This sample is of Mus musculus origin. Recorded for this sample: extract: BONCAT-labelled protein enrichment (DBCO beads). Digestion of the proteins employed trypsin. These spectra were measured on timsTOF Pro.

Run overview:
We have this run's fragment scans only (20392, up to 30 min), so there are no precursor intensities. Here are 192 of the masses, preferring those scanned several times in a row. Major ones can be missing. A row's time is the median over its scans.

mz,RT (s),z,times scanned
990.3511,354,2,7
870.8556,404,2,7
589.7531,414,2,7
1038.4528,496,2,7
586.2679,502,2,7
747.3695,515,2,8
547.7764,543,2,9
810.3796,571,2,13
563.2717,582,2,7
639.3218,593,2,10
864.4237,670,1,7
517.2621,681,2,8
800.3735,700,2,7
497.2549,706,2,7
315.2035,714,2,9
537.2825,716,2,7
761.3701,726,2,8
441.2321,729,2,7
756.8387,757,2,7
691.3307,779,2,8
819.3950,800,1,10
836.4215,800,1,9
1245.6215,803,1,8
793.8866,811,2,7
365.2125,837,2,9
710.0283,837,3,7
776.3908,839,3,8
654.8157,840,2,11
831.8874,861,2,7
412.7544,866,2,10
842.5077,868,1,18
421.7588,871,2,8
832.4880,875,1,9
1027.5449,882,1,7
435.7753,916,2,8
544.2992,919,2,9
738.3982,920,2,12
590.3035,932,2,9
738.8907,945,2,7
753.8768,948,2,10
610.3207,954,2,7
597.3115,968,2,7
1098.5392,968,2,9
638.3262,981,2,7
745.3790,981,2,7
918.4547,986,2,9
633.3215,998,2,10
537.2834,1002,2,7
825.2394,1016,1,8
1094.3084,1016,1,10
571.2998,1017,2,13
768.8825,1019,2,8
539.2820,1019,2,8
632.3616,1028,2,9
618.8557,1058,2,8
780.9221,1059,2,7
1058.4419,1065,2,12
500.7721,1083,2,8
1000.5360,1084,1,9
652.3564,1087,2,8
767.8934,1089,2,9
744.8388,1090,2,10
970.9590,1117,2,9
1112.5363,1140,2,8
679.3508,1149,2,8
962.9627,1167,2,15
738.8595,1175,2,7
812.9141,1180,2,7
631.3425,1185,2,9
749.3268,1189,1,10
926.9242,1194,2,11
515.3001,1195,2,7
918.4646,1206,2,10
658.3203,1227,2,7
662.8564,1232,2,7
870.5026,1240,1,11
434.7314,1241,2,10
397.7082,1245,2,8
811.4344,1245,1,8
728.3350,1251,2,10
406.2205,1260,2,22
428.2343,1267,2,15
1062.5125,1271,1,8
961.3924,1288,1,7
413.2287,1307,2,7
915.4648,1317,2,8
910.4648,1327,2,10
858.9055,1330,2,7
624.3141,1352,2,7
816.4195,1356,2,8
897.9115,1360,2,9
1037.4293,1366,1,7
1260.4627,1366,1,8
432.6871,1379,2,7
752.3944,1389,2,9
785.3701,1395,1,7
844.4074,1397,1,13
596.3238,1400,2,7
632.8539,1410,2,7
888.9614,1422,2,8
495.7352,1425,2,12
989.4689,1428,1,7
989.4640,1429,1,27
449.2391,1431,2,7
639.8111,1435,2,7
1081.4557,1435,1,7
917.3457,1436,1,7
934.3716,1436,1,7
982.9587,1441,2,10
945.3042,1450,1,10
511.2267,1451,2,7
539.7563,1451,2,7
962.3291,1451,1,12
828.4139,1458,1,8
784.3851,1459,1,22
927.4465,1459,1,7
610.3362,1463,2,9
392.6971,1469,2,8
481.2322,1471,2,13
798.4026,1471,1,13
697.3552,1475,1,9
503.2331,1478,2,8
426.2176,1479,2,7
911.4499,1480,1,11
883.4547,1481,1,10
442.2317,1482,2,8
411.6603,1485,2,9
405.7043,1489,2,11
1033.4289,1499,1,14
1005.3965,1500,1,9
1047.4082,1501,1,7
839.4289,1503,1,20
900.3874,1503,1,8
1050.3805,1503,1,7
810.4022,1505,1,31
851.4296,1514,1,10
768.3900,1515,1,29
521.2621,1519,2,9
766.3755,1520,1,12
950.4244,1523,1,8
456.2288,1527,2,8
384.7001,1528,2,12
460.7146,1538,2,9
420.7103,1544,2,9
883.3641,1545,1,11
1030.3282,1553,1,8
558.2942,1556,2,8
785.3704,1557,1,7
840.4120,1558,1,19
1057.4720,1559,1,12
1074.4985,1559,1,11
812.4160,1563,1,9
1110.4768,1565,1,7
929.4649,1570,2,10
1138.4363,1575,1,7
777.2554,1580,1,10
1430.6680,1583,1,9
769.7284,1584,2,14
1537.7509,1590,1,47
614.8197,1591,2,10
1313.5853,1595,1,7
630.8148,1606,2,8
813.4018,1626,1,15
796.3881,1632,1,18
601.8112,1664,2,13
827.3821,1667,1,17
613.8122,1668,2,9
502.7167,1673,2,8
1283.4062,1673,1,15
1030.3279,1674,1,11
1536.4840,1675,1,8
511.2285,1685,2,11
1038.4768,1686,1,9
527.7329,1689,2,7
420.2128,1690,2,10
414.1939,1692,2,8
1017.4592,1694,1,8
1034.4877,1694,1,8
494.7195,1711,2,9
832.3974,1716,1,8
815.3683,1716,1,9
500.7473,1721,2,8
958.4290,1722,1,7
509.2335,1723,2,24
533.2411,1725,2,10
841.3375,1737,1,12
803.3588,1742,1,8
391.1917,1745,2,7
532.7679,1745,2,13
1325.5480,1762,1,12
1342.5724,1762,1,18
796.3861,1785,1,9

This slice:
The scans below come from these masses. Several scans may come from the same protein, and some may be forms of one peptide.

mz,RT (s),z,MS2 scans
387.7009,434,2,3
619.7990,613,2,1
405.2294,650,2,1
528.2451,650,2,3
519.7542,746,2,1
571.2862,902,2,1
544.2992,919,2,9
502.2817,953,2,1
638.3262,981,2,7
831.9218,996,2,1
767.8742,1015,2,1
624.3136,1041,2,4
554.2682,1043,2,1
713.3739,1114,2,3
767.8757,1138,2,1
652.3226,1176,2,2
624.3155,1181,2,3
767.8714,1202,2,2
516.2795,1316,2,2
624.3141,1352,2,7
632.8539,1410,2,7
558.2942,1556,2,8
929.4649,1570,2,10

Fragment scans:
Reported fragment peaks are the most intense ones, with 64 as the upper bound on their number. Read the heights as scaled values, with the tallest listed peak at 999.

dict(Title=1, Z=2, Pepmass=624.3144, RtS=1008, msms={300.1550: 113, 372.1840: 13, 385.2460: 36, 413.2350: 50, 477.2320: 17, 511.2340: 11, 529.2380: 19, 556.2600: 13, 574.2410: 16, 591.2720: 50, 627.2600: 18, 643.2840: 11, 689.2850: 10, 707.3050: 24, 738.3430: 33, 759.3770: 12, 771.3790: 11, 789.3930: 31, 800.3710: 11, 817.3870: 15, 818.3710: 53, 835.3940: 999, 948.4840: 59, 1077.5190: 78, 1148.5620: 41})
Proposed peptide: VAEIPFNST[Formyl]NK
Estimated confidence: 0.50
Next best: VAEIPFNS[Formyl]TNK (0.40)
Peak labels, taking the likeliest candidate: 835.3940 -> y7 | 300.1550 -> b3 | 1077.5190 -> y9 | 948.4840 -> y8 | 818.3710 -> y7-NH3 | 591.2720 -> y5 | 413.2350 -> b4 | 1148.5620 -> y10 | 385.2460 -> a4 | 738.3430 -> y6 | 477.2320 -> y4 | 574.2410 -> y5-NH3 | 817.3870 -> y7-H2O | 372.1840 -> y3-H2O | 689.2850 -> PFNST[Formyl]N internal

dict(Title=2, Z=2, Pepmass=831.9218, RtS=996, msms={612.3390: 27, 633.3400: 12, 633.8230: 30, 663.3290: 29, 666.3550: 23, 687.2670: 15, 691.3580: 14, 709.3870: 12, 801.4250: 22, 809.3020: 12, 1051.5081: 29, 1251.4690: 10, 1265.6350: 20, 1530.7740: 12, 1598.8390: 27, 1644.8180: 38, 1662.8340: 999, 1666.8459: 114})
Proposed peptide: [Formyl]-KADIGVAM[Oxidation]GIAGSDVSK
Estimated confidence: 0.30
Peak labels: 1662.8340 -> prec | 663.3290 -> y7 | 1051.5081 -> y11 | 612.3390 -> b6 | 666.3550 -> b7-NH3

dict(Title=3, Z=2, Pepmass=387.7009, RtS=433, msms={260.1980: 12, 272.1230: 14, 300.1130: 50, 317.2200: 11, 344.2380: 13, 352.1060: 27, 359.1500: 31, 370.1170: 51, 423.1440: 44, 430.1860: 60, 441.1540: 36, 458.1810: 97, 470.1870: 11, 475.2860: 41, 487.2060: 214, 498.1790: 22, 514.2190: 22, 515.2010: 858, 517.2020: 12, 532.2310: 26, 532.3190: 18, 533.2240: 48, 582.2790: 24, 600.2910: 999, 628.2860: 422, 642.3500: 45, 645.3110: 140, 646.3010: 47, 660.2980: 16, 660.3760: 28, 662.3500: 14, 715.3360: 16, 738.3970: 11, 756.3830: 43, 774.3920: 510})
Proposed peptide: C[Pyro-carbamidomethyl]RSAGIK
Estimated confidence: 0.60
Peak labels: 600.2910 -> a6 | 515.2010 -> b5 | 774.3920 -> prec | 628.2860 -> b6 | 487.2060 -> a5 | 458.1810 -> b4 | 430.1860 -> a4 | 370.1170 -> b3-NH3 | 300.1130 -> b2 | 475.2860 -> y5 | 441.1540 -> b4-NH3 | 359.1500 -> a3 | 498.1790 -> b5-NH3 | 272.1230 -> a2 | 260.1980 -> y2 | 317.2200 -> y3

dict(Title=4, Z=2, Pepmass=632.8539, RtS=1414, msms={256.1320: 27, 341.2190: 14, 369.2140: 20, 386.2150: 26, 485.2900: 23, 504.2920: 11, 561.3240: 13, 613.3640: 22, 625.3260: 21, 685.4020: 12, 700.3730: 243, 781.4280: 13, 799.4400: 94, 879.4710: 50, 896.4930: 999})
Proposed peptide: [Formyl]-LNIPVSQVNPR
Estimated confidence: 0.85
Peak labels: 896.4930 -> y8 | 700.3730 -> y6 | 799.4400 -> y7 | 879.4710 -> y8-NH3 | 256.1320 -> b2 | 386.2150 -> y3 | 485.2900 -> y4 | 369.2140 -> b3 | 341.2190 -> a3 | 781.4280 -> y7-H2O

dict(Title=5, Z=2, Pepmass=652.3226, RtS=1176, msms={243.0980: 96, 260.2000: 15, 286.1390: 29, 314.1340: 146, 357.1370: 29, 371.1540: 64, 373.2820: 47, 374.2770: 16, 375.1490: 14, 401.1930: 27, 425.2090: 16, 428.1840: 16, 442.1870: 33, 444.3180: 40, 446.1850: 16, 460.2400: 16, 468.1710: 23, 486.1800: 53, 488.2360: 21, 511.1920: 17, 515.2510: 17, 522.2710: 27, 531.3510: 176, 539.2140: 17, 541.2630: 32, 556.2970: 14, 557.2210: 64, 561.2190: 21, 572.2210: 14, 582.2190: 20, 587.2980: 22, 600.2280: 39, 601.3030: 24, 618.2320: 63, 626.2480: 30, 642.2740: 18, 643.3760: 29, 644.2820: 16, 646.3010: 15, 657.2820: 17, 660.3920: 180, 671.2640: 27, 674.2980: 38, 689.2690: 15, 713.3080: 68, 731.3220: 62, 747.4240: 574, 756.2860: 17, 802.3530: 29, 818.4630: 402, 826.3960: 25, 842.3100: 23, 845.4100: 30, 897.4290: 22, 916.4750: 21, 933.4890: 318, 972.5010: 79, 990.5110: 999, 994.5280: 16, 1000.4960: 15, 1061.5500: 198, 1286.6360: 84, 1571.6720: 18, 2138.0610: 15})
Proposed peptide: [Formyl]-DVAGDASESALLK
Estimated confidence: 0.85
Peak labels: 990.5110 -> y10 | 747.4240 -> y7 | 818.4630 -> y8 | 933.4890 -> y9 | 1061.5500 -> y11 | 660.3920 -> y6 | 531.3510 -> y5 | 314.1340 -> b3 | 243.0980 -> b2 | 972.5010 -> y10-H2O | 371.1540 -> b4 | 557.2210 -> b6 | 486.1800 -> b5 | 373.2820 -> y3 | 444.3180 -> y4 | 626.2480 -> b7-H2O | 286.1390 -> a3 | 522.2710 -> y11-H2O²⁺ | 842.3100 -> b9-H2O | 468.1710 -> b5-H2O | 539.2140 -> b6-H2O | 260.2000 -> y2 | 375.1490 -> ASES internal

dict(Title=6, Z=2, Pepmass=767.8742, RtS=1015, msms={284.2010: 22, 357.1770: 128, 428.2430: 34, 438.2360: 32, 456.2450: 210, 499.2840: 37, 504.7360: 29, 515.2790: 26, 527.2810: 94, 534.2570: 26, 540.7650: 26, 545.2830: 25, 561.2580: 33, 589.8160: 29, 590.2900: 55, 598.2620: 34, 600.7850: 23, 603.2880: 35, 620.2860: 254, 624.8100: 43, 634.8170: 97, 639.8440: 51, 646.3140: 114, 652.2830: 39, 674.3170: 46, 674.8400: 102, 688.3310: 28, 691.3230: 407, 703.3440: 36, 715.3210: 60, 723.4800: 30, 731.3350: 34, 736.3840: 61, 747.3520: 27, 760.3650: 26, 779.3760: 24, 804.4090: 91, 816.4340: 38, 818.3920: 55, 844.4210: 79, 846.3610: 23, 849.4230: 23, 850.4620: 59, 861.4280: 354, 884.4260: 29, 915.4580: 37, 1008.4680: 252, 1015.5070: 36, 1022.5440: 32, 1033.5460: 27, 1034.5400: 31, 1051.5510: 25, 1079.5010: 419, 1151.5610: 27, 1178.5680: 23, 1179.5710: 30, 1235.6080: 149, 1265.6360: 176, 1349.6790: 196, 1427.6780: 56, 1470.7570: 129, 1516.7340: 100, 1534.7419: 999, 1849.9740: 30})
Proposed peptide: ADIGVAM[Oxidation]GIAGS[Formyl]DVSK
Estimated confidence: 0.45
Next best: ADIGVAM[Oxidation]GIAGSDVS[Formyl]K (0.40)
Peak labels, taking the likeliest candidate: 1534.7419 -> prec | 1079.5010 -> y11 | 691.3230 -> y7 | 861.4280 -> y9 | 620.2860 -> y6 | 1008.4680 -> y10 | 456.2450 -> b5 | 357.1770 -> b4 | 674.8400 -> y14²⁺ | 527.2810 -> b6 | 804.4090 -> y8 | 844.4210 -> b9 | 674.3170 -> b7 | 499.2840 -> a6 | 915.4580 -> b10 | 1015.5070 -> y11-CH4SO | 703.3440 -> a8 | 731.3350 -> b8 | 438.2360 -> b5-H2O | 1179.5710 -> y12 13C | 504.7360 -> y10²⁺ | 1178.5680 -> y12

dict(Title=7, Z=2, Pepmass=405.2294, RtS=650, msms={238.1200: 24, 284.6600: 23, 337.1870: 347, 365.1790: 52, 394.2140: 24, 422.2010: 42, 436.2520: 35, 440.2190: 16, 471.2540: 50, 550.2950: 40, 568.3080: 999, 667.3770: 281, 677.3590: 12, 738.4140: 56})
Proposed peptide: AAVPD[Dehydrated]AVGK
Estimated confidence: 0.85
Peak labels: 568.3080 -> y6 | 667.3770 -> y7 | 738.4140 -> y8 | 365.1790 -> AVPD[Dehydrated] internal | 471.2540 -> y5 | 422.2010 -> PD[Dehydrated]AVG internal | 550.2950 -> y6-H2O | 284.6600 -> y6²⁺

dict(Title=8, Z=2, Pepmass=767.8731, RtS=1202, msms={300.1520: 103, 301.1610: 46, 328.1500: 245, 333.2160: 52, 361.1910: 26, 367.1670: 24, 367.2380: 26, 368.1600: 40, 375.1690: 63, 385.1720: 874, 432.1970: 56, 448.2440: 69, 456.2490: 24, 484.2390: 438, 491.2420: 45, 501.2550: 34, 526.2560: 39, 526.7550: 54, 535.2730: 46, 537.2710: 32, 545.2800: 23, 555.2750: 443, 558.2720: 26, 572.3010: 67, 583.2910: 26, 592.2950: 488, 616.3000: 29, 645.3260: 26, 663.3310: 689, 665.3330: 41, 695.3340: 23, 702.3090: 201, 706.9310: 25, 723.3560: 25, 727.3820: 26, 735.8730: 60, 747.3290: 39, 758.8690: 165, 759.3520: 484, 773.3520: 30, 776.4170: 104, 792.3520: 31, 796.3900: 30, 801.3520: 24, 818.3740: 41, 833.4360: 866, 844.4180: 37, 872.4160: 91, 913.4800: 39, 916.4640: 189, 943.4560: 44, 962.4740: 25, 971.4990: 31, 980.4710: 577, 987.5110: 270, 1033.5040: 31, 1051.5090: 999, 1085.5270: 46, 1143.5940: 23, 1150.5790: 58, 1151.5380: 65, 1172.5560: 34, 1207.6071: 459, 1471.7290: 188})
Proposed peptide: [Formyl]-ADIGVAM[Oxidation]GIAGSDVSK
Estimated confidence: 0.90
Peak labels: 1051.5090 -> y11 | 385.1720 -> b4 | 833.4360 -> y9 | 663.3310 -> y7 | 980.4710 -> y10 | 592.2950 -> y6 | 759.3520 -> prec-NH3²⁺ | 1207.6071 -> y13 | 555.2750 -> b6 | 484.2390 -> b5 | 987.5110 -> y11-CH4SO | 328.1500 -> b3 | 702.3090 -> b7 | 758.8690 -> prec-H2O²⁺ | 776.4170 -> y8 | 300.1520 -> a3 | 872.4160 -> b9 | 448.2440 -> y4 | 375.1690 -> GVAM[Oxidation] internal | 735.8730 -> prec-CH4SO²⁺ | 1150.5790 -> y12 | 333.2160 -> y3 | 535.2730 -> y5 | 943.4560 -> b10 | 526.2560 -> y11²⁺ | 844.4180 -> a9 | 537.2710 -> b6-H2O | 1033.5040 -> y11-H2O | 645.3260 -> y7-H2O | 367.1670 -> b4-H2O | 456.2490 -> a5 | 1143.5940 -> y13-CH4SO | 695.3340 -> b8-CH4SO

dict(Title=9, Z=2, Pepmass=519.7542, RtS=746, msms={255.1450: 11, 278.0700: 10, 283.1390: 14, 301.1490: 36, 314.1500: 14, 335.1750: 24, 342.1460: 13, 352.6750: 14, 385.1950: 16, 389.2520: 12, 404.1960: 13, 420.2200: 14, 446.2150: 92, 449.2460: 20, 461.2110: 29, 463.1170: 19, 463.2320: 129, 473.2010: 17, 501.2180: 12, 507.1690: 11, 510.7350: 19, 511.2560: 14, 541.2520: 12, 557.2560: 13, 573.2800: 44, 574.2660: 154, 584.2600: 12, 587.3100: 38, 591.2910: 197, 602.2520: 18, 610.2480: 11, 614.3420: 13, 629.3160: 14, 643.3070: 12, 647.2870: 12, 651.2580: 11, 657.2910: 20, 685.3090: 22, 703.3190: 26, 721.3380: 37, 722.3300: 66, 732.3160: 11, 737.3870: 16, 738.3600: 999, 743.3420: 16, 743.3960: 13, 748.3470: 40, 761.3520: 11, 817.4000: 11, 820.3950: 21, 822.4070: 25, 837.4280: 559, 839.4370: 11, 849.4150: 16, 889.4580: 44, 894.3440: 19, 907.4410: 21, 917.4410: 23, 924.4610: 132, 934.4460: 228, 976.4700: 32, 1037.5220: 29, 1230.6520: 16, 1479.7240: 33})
Proposed peptide: NSVFQQGMK
Estimated confidence: 0.99
Peak labels: 738.3600 -> y6 | 837.4280 -> y7 | 591.2910 -> y5 | 574.2660 -> y5-NH3 | 924.4610 -> y8 | 463.2320 -> y4 | 721.3380 -> y6-NH3 | 301.1490 -> b3 | 461.2110 -> FQQG internal | 335.1750 -> y3 | 907.4410 -> y8-NH3 | 820.3950 -> y7-NH3 | 743.3420 -> b7-H2O | 283.1390 -> b3-H2O | 761.3520 -> b7

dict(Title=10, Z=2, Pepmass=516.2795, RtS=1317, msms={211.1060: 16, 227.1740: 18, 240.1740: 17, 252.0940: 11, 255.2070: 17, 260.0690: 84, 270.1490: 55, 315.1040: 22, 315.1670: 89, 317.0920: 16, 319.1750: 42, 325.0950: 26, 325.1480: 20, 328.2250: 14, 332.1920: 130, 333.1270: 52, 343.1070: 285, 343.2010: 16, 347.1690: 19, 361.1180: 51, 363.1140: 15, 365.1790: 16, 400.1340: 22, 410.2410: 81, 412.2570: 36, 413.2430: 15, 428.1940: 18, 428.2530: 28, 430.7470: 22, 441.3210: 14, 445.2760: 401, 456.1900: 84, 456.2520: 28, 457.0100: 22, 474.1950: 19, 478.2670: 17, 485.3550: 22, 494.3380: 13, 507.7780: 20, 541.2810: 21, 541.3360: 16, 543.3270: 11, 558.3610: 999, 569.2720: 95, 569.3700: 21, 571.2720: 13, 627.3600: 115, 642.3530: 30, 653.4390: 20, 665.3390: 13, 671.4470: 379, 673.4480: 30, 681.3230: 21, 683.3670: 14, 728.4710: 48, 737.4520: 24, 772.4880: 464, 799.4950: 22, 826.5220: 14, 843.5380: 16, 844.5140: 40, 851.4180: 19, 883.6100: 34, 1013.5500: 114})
Proposed peptide: [Formyl]-C[Carbamidomethyl]ATILLQGK
Estimated confidence: 0.90
Peak labels: 558.3610 -> y5 | 772.4880 -> y7 | 445.2760 -> y4 | 671.4470 -> y6 | 343.1070 -> b3-H2O | 332.1920 -> y3 | 569.2720 -> b5-H2O | 315.1670 -> y3-NH3 | 456.1900 -> b4-H2O | 260.0690 -> b2 | 333.1270 -> a3 | 361.1180 -> b3 | 412.2570 -> LLQG internal | 428.2530 -> y4-NH3 | 474.1950 -> b4 | 227.1740 -> IL internal | 843.5380 -> y8 | 541.3360 -> y5-NH3 | 328.2250 -> TIL internal

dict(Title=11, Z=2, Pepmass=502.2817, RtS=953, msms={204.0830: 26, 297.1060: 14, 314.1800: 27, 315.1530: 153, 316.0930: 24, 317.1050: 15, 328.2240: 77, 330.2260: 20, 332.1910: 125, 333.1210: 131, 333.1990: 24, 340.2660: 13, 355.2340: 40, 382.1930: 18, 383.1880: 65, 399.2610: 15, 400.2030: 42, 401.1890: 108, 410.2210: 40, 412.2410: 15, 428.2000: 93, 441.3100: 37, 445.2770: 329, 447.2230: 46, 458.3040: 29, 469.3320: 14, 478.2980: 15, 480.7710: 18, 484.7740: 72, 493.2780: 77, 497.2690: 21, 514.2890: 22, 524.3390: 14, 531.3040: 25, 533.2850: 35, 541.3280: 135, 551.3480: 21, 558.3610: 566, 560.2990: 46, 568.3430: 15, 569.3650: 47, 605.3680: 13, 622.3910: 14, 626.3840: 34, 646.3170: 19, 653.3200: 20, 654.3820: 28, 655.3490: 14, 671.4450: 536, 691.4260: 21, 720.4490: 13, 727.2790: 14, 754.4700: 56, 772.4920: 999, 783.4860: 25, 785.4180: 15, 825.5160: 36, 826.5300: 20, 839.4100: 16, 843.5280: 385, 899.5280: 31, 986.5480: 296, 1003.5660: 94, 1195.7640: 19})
Relative to scan 10, this peptide measures about 28.00 Da lighter. The peaks in common include that scan's y3, y4, y5, y6, y7 and y8. Shifted by that mass: scan 10's b3 to 333.1210.
Proposed peptide: C[Carbamidomethyl]ATILLQGK
Estimated confidence: 0.99
Peak labels: 772.4920 -> y7 | 558.3610 -> y5 | 671.4450 -> y6 | 843.5280 -> y8 | 445.2770 -> y4 | 333.1210 -> b3 | 332.1910 -> y3 | 1003.5660 -> prec | 428.2000 -> b4-H2O | 328.2240 -> TIL internal | 493.2780 -> prec-H2O²⁺ | 355.2340 -> LLQ internal | 441.3100 -> TILL internal | 825.5160 -> y8-H2O | 314.1800 -> y3-H2O | 204.0830 -> a2 | 399.2610 -> ATIL internal

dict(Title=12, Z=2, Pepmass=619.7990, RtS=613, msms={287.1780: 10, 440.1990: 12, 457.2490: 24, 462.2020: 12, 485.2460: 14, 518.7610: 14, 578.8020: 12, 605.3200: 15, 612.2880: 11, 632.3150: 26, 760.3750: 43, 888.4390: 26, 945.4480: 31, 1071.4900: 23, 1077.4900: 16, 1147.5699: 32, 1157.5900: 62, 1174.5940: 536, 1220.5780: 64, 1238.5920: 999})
Proposed peptide: [Formyl]-RNSVFQQGM[Oxidation]K
Estimated confidence: 0.25
Next best: RNS[Formyl]VFQQGM[Oxidation]K (0.05)
Peak labels, taking the likeliest candidate: 1238.5920 -> prec | 760.3750 -> b6 | 945.4480 -> b8 | 888.4390 -> b7 | 632.3150 -> b5 | 457.2490 -> a4 | 485.2460 -> b4 | 462.2020 -> y4-NH3

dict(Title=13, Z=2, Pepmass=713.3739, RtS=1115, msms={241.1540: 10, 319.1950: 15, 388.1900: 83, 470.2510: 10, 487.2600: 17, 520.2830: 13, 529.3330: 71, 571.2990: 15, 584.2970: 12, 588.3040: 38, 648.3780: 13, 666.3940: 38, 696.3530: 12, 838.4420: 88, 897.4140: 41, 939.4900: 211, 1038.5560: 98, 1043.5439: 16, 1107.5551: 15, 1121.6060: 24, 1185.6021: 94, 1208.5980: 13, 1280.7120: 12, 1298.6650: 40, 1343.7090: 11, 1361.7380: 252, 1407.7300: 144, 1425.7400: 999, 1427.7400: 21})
Proposed peptide: [Formyl]-VIM[Oxidation]VTGDHPITAK
Estimated confidence: 0.85
Peak labels: 1425.7400 -> prec | 939.4900 -> y9 | 1038.5560 -> y10 | 1185.6021 -> y11 | 838.4420 -> y8 | 388.1900 -> b3 | 529.3330 -> y5 | 897.4140 -> b8 | 1298.6650 -> y12 | 666.3940 -> y6 | 588.3040 -> b5 | 487.2600 -> b4 | 1107.5551 -> b10 | 319.1950 -> y3 | 648.3780 -> y6-H2O | 1208.5980 -> b11 | 584.2970 -> y11-H2O²⁺ | 696.3530 -> b7-CH4SO | 241.1540 -> b2 | 470.2510 -> y9²⁺

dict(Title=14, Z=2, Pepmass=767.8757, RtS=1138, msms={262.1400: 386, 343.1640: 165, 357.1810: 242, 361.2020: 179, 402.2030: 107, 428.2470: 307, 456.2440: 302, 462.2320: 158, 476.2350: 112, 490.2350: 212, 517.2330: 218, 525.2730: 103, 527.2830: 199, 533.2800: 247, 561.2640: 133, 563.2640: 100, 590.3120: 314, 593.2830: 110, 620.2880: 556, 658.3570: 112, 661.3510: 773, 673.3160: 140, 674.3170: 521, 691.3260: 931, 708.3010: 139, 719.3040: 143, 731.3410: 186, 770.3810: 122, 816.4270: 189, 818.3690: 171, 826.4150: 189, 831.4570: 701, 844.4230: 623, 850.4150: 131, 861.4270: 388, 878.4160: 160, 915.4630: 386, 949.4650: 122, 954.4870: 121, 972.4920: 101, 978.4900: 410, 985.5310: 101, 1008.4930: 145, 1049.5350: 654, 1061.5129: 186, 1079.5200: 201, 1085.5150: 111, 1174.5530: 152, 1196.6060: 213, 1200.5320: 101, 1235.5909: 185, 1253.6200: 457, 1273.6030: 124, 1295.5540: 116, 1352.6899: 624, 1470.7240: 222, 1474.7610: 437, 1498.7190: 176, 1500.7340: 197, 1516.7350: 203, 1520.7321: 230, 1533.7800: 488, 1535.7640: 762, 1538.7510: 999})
Proposed peptide: ADIGVAM[Oxidation]GIAGSDVS[Formyl]K
Estimated confidence: 0.90
Peak labels: 691.3260 -> y7 | 844.4230 -> b9 | 620.2880 -> y6 | 674.3170 -> b7 | 861.4270 -> y9 | 915.4630 -> b10 | 262.1400 -> y2 | 428.2470 -> a5 | 456.2440 -> b5 | 357.1810 -> b4 | 1079.5200 -> y11 | 527.2830 -> b6 | 826.4150 -> b9-H2O | 816.4270 -> a9 | 731.3410 -> b8 | 1235.5909 -> y13 | 361.2020 -> y3 | 1174.5530 -> b13 | 673.3160 -> y7-H2O | 1273.6030 -> b14 | 954.4870 -> b11-H2O | 476.2350 -> y4 | 972.4920 -> b11 | 563.2640 -> y5

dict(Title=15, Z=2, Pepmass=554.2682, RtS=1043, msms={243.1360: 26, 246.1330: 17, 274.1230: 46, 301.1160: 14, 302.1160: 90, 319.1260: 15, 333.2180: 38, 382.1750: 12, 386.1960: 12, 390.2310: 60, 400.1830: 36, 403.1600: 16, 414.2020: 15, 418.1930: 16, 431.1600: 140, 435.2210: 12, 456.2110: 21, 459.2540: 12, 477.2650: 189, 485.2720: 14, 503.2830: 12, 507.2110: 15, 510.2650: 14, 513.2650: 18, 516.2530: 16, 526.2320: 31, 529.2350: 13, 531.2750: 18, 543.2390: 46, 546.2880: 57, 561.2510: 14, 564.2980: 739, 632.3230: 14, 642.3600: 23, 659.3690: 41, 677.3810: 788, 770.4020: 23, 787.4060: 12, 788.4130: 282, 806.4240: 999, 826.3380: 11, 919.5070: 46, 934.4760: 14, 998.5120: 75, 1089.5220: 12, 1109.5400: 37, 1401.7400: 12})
Proposed peptide: [Formyl]-C[Carbamidomethyl]IELSSGSVK
Estimated confidence: 0.90
Peak labels: 806.4240 -> y8 | 677.3810 -> y7 | 564.2980 -> y6 | 788.4130 -> y8-H2O | 477.2650 -> y5 | 431.1600 -> b3 | 302.1160 -> b2 | 390.2310 -> y4 | 546.2880 -> y6-H2O | 919.5070 -> y9 | 274.1230 -> a2 | 659.3690 -> y7-H2O | 526.2320 -> b4-H2O | 403.1600 -> a3 | 319.1260 -> SSGS internal | 459.2540 -> y5-H2O

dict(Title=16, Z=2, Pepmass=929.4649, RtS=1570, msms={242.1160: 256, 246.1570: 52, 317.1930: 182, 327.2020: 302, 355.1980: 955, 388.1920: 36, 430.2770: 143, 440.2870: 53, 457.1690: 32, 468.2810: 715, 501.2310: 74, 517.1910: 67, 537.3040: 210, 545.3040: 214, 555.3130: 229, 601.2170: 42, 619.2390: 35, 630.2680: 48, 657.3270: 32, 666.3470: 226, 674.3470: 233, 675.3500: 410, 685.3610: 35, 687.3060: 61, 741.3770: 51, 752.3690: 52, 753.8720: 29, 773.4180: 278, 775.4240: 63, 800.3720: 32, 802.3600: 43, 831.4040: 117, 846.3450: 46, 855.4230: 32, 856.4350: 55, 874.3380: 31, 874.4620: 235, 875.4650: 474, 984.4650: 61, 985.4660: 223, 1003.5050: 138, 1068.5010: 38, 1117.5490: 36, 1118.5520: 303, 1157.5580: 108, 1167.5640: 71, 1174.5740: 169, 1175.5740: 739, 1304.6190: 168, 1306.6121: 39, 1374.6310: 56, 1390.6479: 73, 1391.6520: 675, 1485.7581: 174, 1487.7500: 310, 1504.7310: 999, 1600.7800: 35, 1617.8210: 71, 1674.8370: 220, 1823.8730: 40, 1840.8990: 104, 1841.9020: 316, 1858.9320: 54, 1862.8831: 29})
Proposed peptide: [Formyl]-GVGIISEGNETVEDIAAR
Estimated confidence: 0.90
Peak labels: 355.1980 -> b4 | 468.2810 -> b5 | 327.2020 -> a4 | 773.4180 -> y7 | 242.1160 -> b3 | 874.4620 -> y8 | 674.3470 -> y6 | 555.3130 -> b6 | 666.3470 -> b7-H2O | 545.3040 -> y5 | 537.3040 -> b6-H2O | 317.1930 -> y3 | 1174.5740 -> y11 | 430.2770 -> y4 | 1003.5050 -> y9 | 1390.6479 -> y13 | 1167.5640 -> b12-NH3 | 984.4650 -> b10 | 687.3060 -> y13-NH3²⁺ | 440.2870 -> a5 | 246.1570 -> y2 | 752.3690 -> y14²⁺ | 741.3770 -> b8 | 1117.5490 -> y10 | 657.3270 -> y6-NH3 | 855.4230 -> b9

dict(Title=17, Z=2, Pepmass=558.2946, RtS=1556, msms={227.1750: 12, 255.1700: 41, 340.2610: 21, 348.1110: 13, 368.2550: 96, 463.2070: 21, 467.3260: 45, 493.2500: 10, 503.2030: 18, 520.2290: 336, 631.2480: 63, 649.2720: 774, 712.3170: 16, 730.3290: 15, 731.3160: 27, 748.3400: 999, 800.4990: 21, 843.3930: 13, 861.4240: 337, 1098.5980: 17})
Proposed peptide: [Formyl]-LIIVEGC[Carbamidomethyl]QR
Estimated confidence: 0.85
Peak labels: 748.3400 -> y6 | 649.2720 -> y5 | 861.4240 -> y7 | 520.2290 -> y4 | 368.2550 -> b3 | 467.3260 -> b4 | 255.1700 -> b2 | 731.3160 -> y6-NH3 | 463.2070 -> y3 | 340.2610 -> a3 | 503.2030 -> y4-NH3 | 730.3290 -> y6-H2O | 227.1750 -> a2

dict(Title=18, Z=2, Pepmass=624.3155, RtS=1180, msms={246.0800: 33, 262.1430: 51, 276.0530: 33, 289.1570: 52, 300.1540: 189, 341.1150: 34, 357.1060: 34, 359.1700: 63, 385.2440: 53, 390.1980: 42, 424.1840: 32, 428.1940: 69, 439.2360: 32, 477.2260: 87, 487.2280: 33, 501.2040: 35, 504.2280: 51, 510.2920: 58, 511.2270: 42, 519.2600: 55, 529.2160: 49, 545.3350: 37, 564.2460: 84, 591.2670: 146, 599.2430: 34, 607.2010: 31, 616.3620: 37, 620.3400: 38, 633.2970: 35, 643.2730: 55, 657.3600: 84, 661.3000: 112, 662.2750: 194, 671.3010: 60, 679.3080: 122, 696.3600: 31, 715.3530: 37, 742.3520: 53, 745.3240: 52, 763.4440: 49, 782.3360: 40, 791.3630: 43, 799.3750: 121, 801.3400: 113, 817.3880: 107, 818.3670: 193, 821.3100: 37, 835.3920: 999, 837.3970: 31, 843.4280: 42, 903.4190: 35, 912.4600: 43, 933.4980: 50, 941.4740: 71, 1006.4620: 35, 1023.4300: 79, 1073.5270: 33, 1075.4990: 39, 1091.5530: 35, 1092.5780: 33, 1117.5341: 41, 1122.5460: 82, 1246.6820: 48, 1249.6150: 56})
Proposed peptide: VAEIPFNST[Formyl]NK
Estimated confidence: 0.50
Next best: VAEIPFNSTNK[Formyl] (0.35)
Peak labels, taking the likeliest candidate: 835.3920 -> y7 | 818.3670 -> y7-NH3 | 300.1540 -> b3 | 591.2670 -> y5 | 817.3880 -> y7-H2O | 477.2260 -> y4 | 657.3600 -> b6 | 359.1700 -> PFN internal | 510.2920 -> b5 | 390.1980 -> y3

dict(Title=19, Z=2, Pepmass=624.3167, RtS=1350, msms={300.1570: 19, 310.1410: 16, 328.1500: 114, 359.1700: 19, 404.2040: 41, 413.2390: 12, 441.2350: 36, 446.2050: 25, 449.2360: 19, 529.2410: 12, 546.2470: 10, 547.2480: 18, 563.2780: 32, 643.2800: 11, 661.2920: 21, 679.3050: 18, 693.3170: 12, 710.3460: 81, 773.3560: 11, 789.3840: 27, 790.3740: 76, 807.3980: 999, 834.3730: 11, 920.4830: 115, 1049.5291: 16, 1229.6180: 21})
Proposed peptide: [Formyl]-VAEIPFNSTNK
Estimated confidence: 0.90
Peak labels: 807.3980 -> y7 | 920.4830 -> y8 | 328.1500 -> b3 | 710.3460 -> y6 | 790.3740 -> y7-NH3 | 404.2040 -> y7²⁺ | 441.2350 -> b4 | 563.2780 -> y5 | 789.3840 -> y7-H2O | 446.2050 -> PFNS internal | 661.2920 -> PFNSTN internal | 359.1700 -> PFN internal | 300.1570 -> a3 | 449.2360 -> y4 | 547.2480 -> PFNST internal | 310.1410 -> b3-H2O | 1049.5291 -> y9 | 413.2390 -> a4 | 693.3170 -> y6-NH3 | 546.2470 -> y5-NH3

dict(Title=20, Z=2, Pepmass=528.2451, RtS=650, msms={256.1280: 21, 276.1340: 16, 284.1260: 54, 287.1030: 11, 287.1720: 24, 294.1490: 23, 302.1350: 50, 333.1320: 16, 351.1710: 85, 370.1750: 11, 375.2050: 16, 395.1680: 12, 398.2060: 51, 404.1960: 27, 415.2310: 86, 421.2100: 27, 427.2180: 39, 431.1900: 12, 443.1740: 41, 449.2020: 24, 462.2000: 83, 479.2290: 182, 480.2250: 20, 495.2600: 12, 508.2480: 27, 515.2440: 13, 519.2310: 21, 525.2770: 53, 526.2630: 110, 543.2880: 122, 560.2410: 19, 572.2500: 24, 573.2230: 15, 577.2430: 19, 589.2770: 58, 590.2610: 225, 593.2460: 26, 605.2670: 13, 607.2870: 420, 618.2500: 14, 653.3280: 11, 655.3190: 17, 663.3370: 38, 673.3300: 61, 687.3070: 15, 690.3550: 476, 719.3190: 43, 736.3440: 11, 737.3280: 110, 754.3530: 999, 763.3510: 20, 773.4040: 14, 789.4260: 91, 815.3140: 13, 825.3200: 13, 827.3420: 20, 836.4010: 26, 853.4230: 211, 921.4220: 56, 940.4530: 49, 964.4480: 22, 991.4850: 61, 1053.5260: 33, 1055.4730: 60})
Proposed peptide: N[Deamidated]SVFQQGM[Oxidation]K
Estimated confidence: 0.99
Peak labels: 754.3530 -> y6 | 690.3550 -> y6-CH4SO | 607.2870 -> y5 | 590.2610 -> y5-NH3 | 853.4230 -> y7 | 479.2290 -> y4 | 543.2880 -> y5-CH4SO | 737.3280 -> y6-NH3 | 789.4260 -> y7-CH4SO | 415.2310 -> y4-CH4SO | 351.1710 -> y3 | 462.2000 -> y4-NH3 | 284.1260 -> b3-H2O | 302.1350 -> b3 | 940.4530 -> y8 | 427.2180 -> y7²⁺ | 421.2100 -> a4 | 404.1960 -> FQQ internal | 836.4010 -> y7-NH3 | 449.2020 -> b4 | 287.1720 -> y3-CH4SO | 294.1490 -> y2 | 519.2310 -> prec-H2O²⁺ | 560.2410 -> b5-NH3 | 375.2050 -> VFQ internal | 276.1340 -> FQ internal | 687.3070 -> b6-H2O | 431.1900 -> b4-H2O

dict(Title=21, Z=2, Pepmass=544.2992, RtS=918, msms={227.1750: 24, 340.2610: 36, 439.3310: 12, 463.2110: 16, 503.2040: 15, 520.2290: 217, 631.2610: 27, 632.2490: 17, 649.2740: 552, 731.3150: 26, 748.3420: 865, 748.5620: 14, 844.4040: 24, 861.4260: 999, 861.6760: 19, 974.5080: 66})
Relative to scan 17, this peptide measures about 27.99 Da lighter. Recurring here: scan 17's y3, y4, y5, y6 and y7. Shifted by that mass: that scan's b2 to 227.1750, b3 to 340.2610, b4 to 439.3310.
Proposed peptide: LIIVEGC[Carbamidomethyl]QR
Estimated confidence: 0.99
Peak labels: 861.4260 -> y7 | 748.3420 -> y6 | 649.2740 -> y5 | 520.2290 -> y4 | 974.5080 -> y8 | 340.2610 -> b3 | 631.2610 -> y5-H2O | 731.3150 -> y6-NH3 | 227.1750 -> b2 | 844.4040 -> y7-NH3 | 632.2490 -> y5-NH3 | 463.2110 -> y3 | 503.2040 -> y4-NH3 | 439.3310 -> b4

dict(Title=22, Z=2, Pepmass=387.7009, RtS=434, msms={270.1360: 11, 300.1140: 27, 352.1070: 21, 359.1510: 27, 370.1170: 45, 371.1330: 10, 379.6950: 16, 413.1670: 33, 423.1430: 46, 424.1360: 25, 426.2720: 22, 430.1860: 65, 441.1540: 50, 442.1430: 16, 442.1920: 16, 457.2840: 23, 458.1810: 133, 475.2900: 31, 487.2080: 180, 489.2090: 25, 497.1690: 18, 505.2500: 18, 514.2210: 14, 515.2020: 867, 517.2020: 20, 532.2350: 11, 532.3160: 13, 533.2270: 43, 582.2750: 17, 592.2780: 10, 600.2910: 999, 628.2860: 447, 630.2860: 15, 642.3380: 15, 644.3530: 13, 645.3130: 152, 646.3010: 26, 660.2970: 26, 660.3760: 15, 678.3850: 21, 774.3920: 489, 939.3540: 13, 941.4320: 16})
Proposed peptide: C[Pyro-carbamidomethyl]RSAGIK
Estimated confidence: 0.50
Peak labels: 600.2910 -> a6 | 515.2020 -> b5 | 774.3920 -> prec | 628.2860 -> b6 | 487.2080 -> a5 | 458.1810 -> b4 | 430.1860 -> a4 | 441.1540 -> b4-NH3 | 370.1170 -> b3-NH3 | 475.2900 -> y5 | 300.1140 -> b2 | 359.1510 -> a3

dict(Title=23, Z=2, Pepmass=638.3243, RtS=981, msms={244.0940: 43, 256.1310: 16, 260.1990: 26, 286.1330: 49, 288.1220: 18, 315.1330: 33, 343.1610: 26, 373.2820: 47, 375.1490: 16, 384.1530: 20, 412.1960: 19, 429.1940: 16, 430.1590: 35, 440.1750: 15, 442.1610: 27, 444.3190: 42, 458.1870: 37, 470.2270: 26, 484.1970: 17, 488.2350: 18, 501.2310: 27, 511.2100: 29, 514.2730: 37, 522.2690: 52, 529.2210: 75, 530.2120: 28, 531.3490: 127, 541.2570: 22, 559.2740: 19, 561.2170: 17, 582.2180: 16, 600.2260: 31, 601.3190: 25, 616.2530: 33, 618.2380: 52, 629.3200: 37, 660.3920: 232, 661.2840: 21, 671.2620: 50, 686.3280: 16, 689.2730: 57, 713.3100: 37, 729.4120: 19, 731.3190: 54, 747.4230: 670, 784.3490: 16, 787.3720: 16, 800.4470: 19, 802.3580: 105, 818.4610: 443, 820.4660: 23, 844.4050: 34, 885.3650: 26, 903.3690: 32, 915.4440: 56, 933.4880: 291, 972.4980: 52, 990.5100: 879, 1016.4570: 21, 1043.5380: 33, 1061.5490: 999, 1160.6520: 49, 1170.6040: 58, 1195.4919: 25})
Compared with scan 5, the neutral mass is about 28.00 Da lighter. Shared peaks include that scan's y4, y5, y6, y7, y8, y9, y10 and y11. Moved by the same mass: scan 5's b4 to 343.1610, b5 to 458.1870, b6 to 529.2210.
Proposed peptide: DVAGDASESALLK
Estimated confidence: 0.99
Peak labels: 1061.5490 -> y11 | 990.5100 -> y10 | 747.4230 -> y7 | 818.4610 -> y8 | 933.4880 -> y9 | 660.3920 -> y6 | 531.3490 -> y5 | 529.2210 -> b6 | 522.2690 -> y11-H2O²⁺ | 972.4980 -> y10-H2O | 373.2820 -> y3 | 244.0940 -> AGD internal | 444.3190 -> y4 | 458.1870 -> b5 | 629.3200 -> prec-H2O²⁺ | 616.2530 -> b7 | 1043.5380 -> y11-H2O | 903.3690 -> b10 | 511.2100 -> b6-H2O | 501.2310 -> a6 | 885.3650 -> b10-H2O | 343.1610 -> b4 | 260.1990 -> y2 | 1016.4570 -> b11 | 729.4120 -> y7-H2O | 800.4470 -> y8-H2O | 375.1490 -> ASES internal | 440.1750 -> b5-H2O

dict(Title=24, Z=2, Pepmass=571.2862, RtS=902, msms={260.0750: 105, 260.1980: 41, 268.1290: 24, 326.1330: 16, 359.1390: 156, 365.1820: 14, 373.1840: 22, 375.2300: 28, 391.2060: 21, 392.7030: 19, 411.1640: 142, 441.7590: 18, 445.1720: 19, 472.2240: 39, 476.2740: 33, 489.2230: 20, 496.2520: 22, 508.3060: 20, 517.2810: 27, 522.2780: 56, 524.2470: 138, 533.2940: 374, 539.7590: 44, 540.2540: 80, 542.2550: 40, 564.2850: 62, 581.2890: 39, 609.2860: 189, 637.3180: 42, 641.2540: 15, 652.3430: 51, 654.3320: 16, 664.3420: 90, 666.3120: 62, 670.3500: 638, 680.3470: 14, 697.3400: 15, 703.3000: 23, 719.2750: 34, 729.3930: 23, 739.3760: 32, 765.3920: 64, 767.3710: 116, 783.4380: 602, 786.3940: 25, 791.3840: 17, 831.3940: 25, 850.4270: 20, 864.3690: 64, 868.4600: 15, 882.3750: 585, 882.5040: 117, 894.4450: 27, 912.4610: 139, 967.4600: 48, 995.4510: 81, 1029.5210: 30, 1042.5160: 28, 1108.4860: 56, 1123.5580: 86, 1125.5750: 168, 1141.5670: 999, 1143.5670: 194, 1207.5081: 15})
Proposed peptide: [Formyl]-AC[Carbamidomethyl]VIHGTDLK
Estimated confidence: 0.85
Peak labels: 1141.5670 -> prec | 670.3500 -> y6 | 783.4380 -> y7 | 882.3750 -> b8 | 533.2940 -> y5 | 609.2860 -> b5 | 359.1390 -> b3 | 411.1640 -> HGTD internal | 882.5040 -> y8 | 260.0750 -> b2 | 995.4510 -> b9 | 864.3690 -> b8-H2O | 666.3120 -> b6 | 652.3430 -> y6-H2O | 260.1980 -> y2 | 581.2890 -> a5 | 472.2240 -> b4 | 476.2740 -> y4 | 375.2300 -> y3 | 1042.5160 -> y9 | 489.2230 -> b9-H2O²⁺ | 441.7590 -> y8²⁺

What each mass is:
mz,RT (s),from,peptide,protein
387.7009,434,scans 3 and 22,C[Pyro-carbamidomethyl]RSAGIK (uncertain),"Atp1a3 (or a close relative), if the peptide is right"
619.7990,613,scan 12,[Formyl]-RNSVFQQGM[Oxidation]K (only a guess),"Atp1a3 (or a close relative), if the peptide is right"
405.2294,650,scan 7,AAVPD[Dehydrated]AVGK,Atp1a3 (or a close relative)
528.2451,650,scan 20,N[Deamidated]SVFQQGM[Oxidation]K,Atp1a3 (or a close relative)
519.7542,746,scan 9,NSVFQQGMK,Atp1a3 (or a close relative)
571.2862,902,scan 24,[Formyl]-AC[Carbamidomethyl]VIHGTDLK,Atp1a3
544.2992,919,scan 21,LIIVEGC[Carbamidomethyl]QR,Atp1a3 (or a close relative)
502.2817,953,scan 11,C[Carbamidomethyl]ATILLQGK,Atp1a3
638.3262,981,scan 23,DVAGDASESALLK,Atp1a3
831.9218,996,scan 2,[Formyl]-KADIGVAM[Oxidation]GIAGSDVSK (only a guess),"Atp1a3, if the peptide is right"
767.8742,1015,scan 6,ADIGVAM[Oxidation]GIAGS[Formyl]DVSK (site uncertain),Atp1a3
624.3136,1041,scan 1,VAEIPFNST[Formyl]NK (site uncertain),Atp1a3 (or a close relative)
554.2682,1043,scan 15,[Formyl]-C[Carbamidomethyl]IELSSGSVK,Atp1a3
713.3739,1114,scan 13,[Formyl]-VIM[Oxidation]VTGDHPITAK,Atp1a3 (or a close relative)
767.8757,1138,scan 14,ADIGVAM[Oxidation]GIAGSDVS[Formyl]K,Atp1a3
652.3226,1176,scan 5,[Formyl]-DVAGDASESALLK,Atp1a3
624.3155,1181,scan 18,VAEIPFNST[Formyl]NK (site uncertain),Atp1a3 (or a close relative)
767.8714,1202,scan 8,[Formyl]-ADIGVAM[Oxidation]GIAGSDVSK,Atp1a3
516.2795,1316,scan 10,[Formyl]-C[Carbamidomethyl]ATILLQGK,Atp1a3
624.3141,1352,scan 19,[Formyl]-VAEIPFNSTNK,Atp1a3 (or a close relative)
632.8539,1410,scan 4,[Formyl]-LNIPVSQVNPR,Atp1a3 (or a close relative)
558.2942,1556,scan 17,[Formyl]-LIIVEGC[Carbamidomethyl]QR,Atp1a3 (or a close relative)
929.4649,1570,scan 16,[Formyl]-GVGIISEGNETVEDIAAR,Atp1a3 (or a close relative)

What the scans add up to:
- Scans 1, 4, 5, 6, 7, 8, 9, 10, 11, 13, 14, 15, 16, 17, 18, 19, 20, 21, 23 and 24: 12 peptides of Sodium/potassium-transporting ATPase subunit alpha-3 (Atp1a3, Q6PIC6). These scans cover residues 436-458, 467-477, 508-516, 587-595, 603-615, 620-648, 652-661, 689-697, 718-733 and 932-940 of its 1013 residues. 7 of the peptides could also come from a close relative. Scans 2, 3, 12 and 22 may belong here too.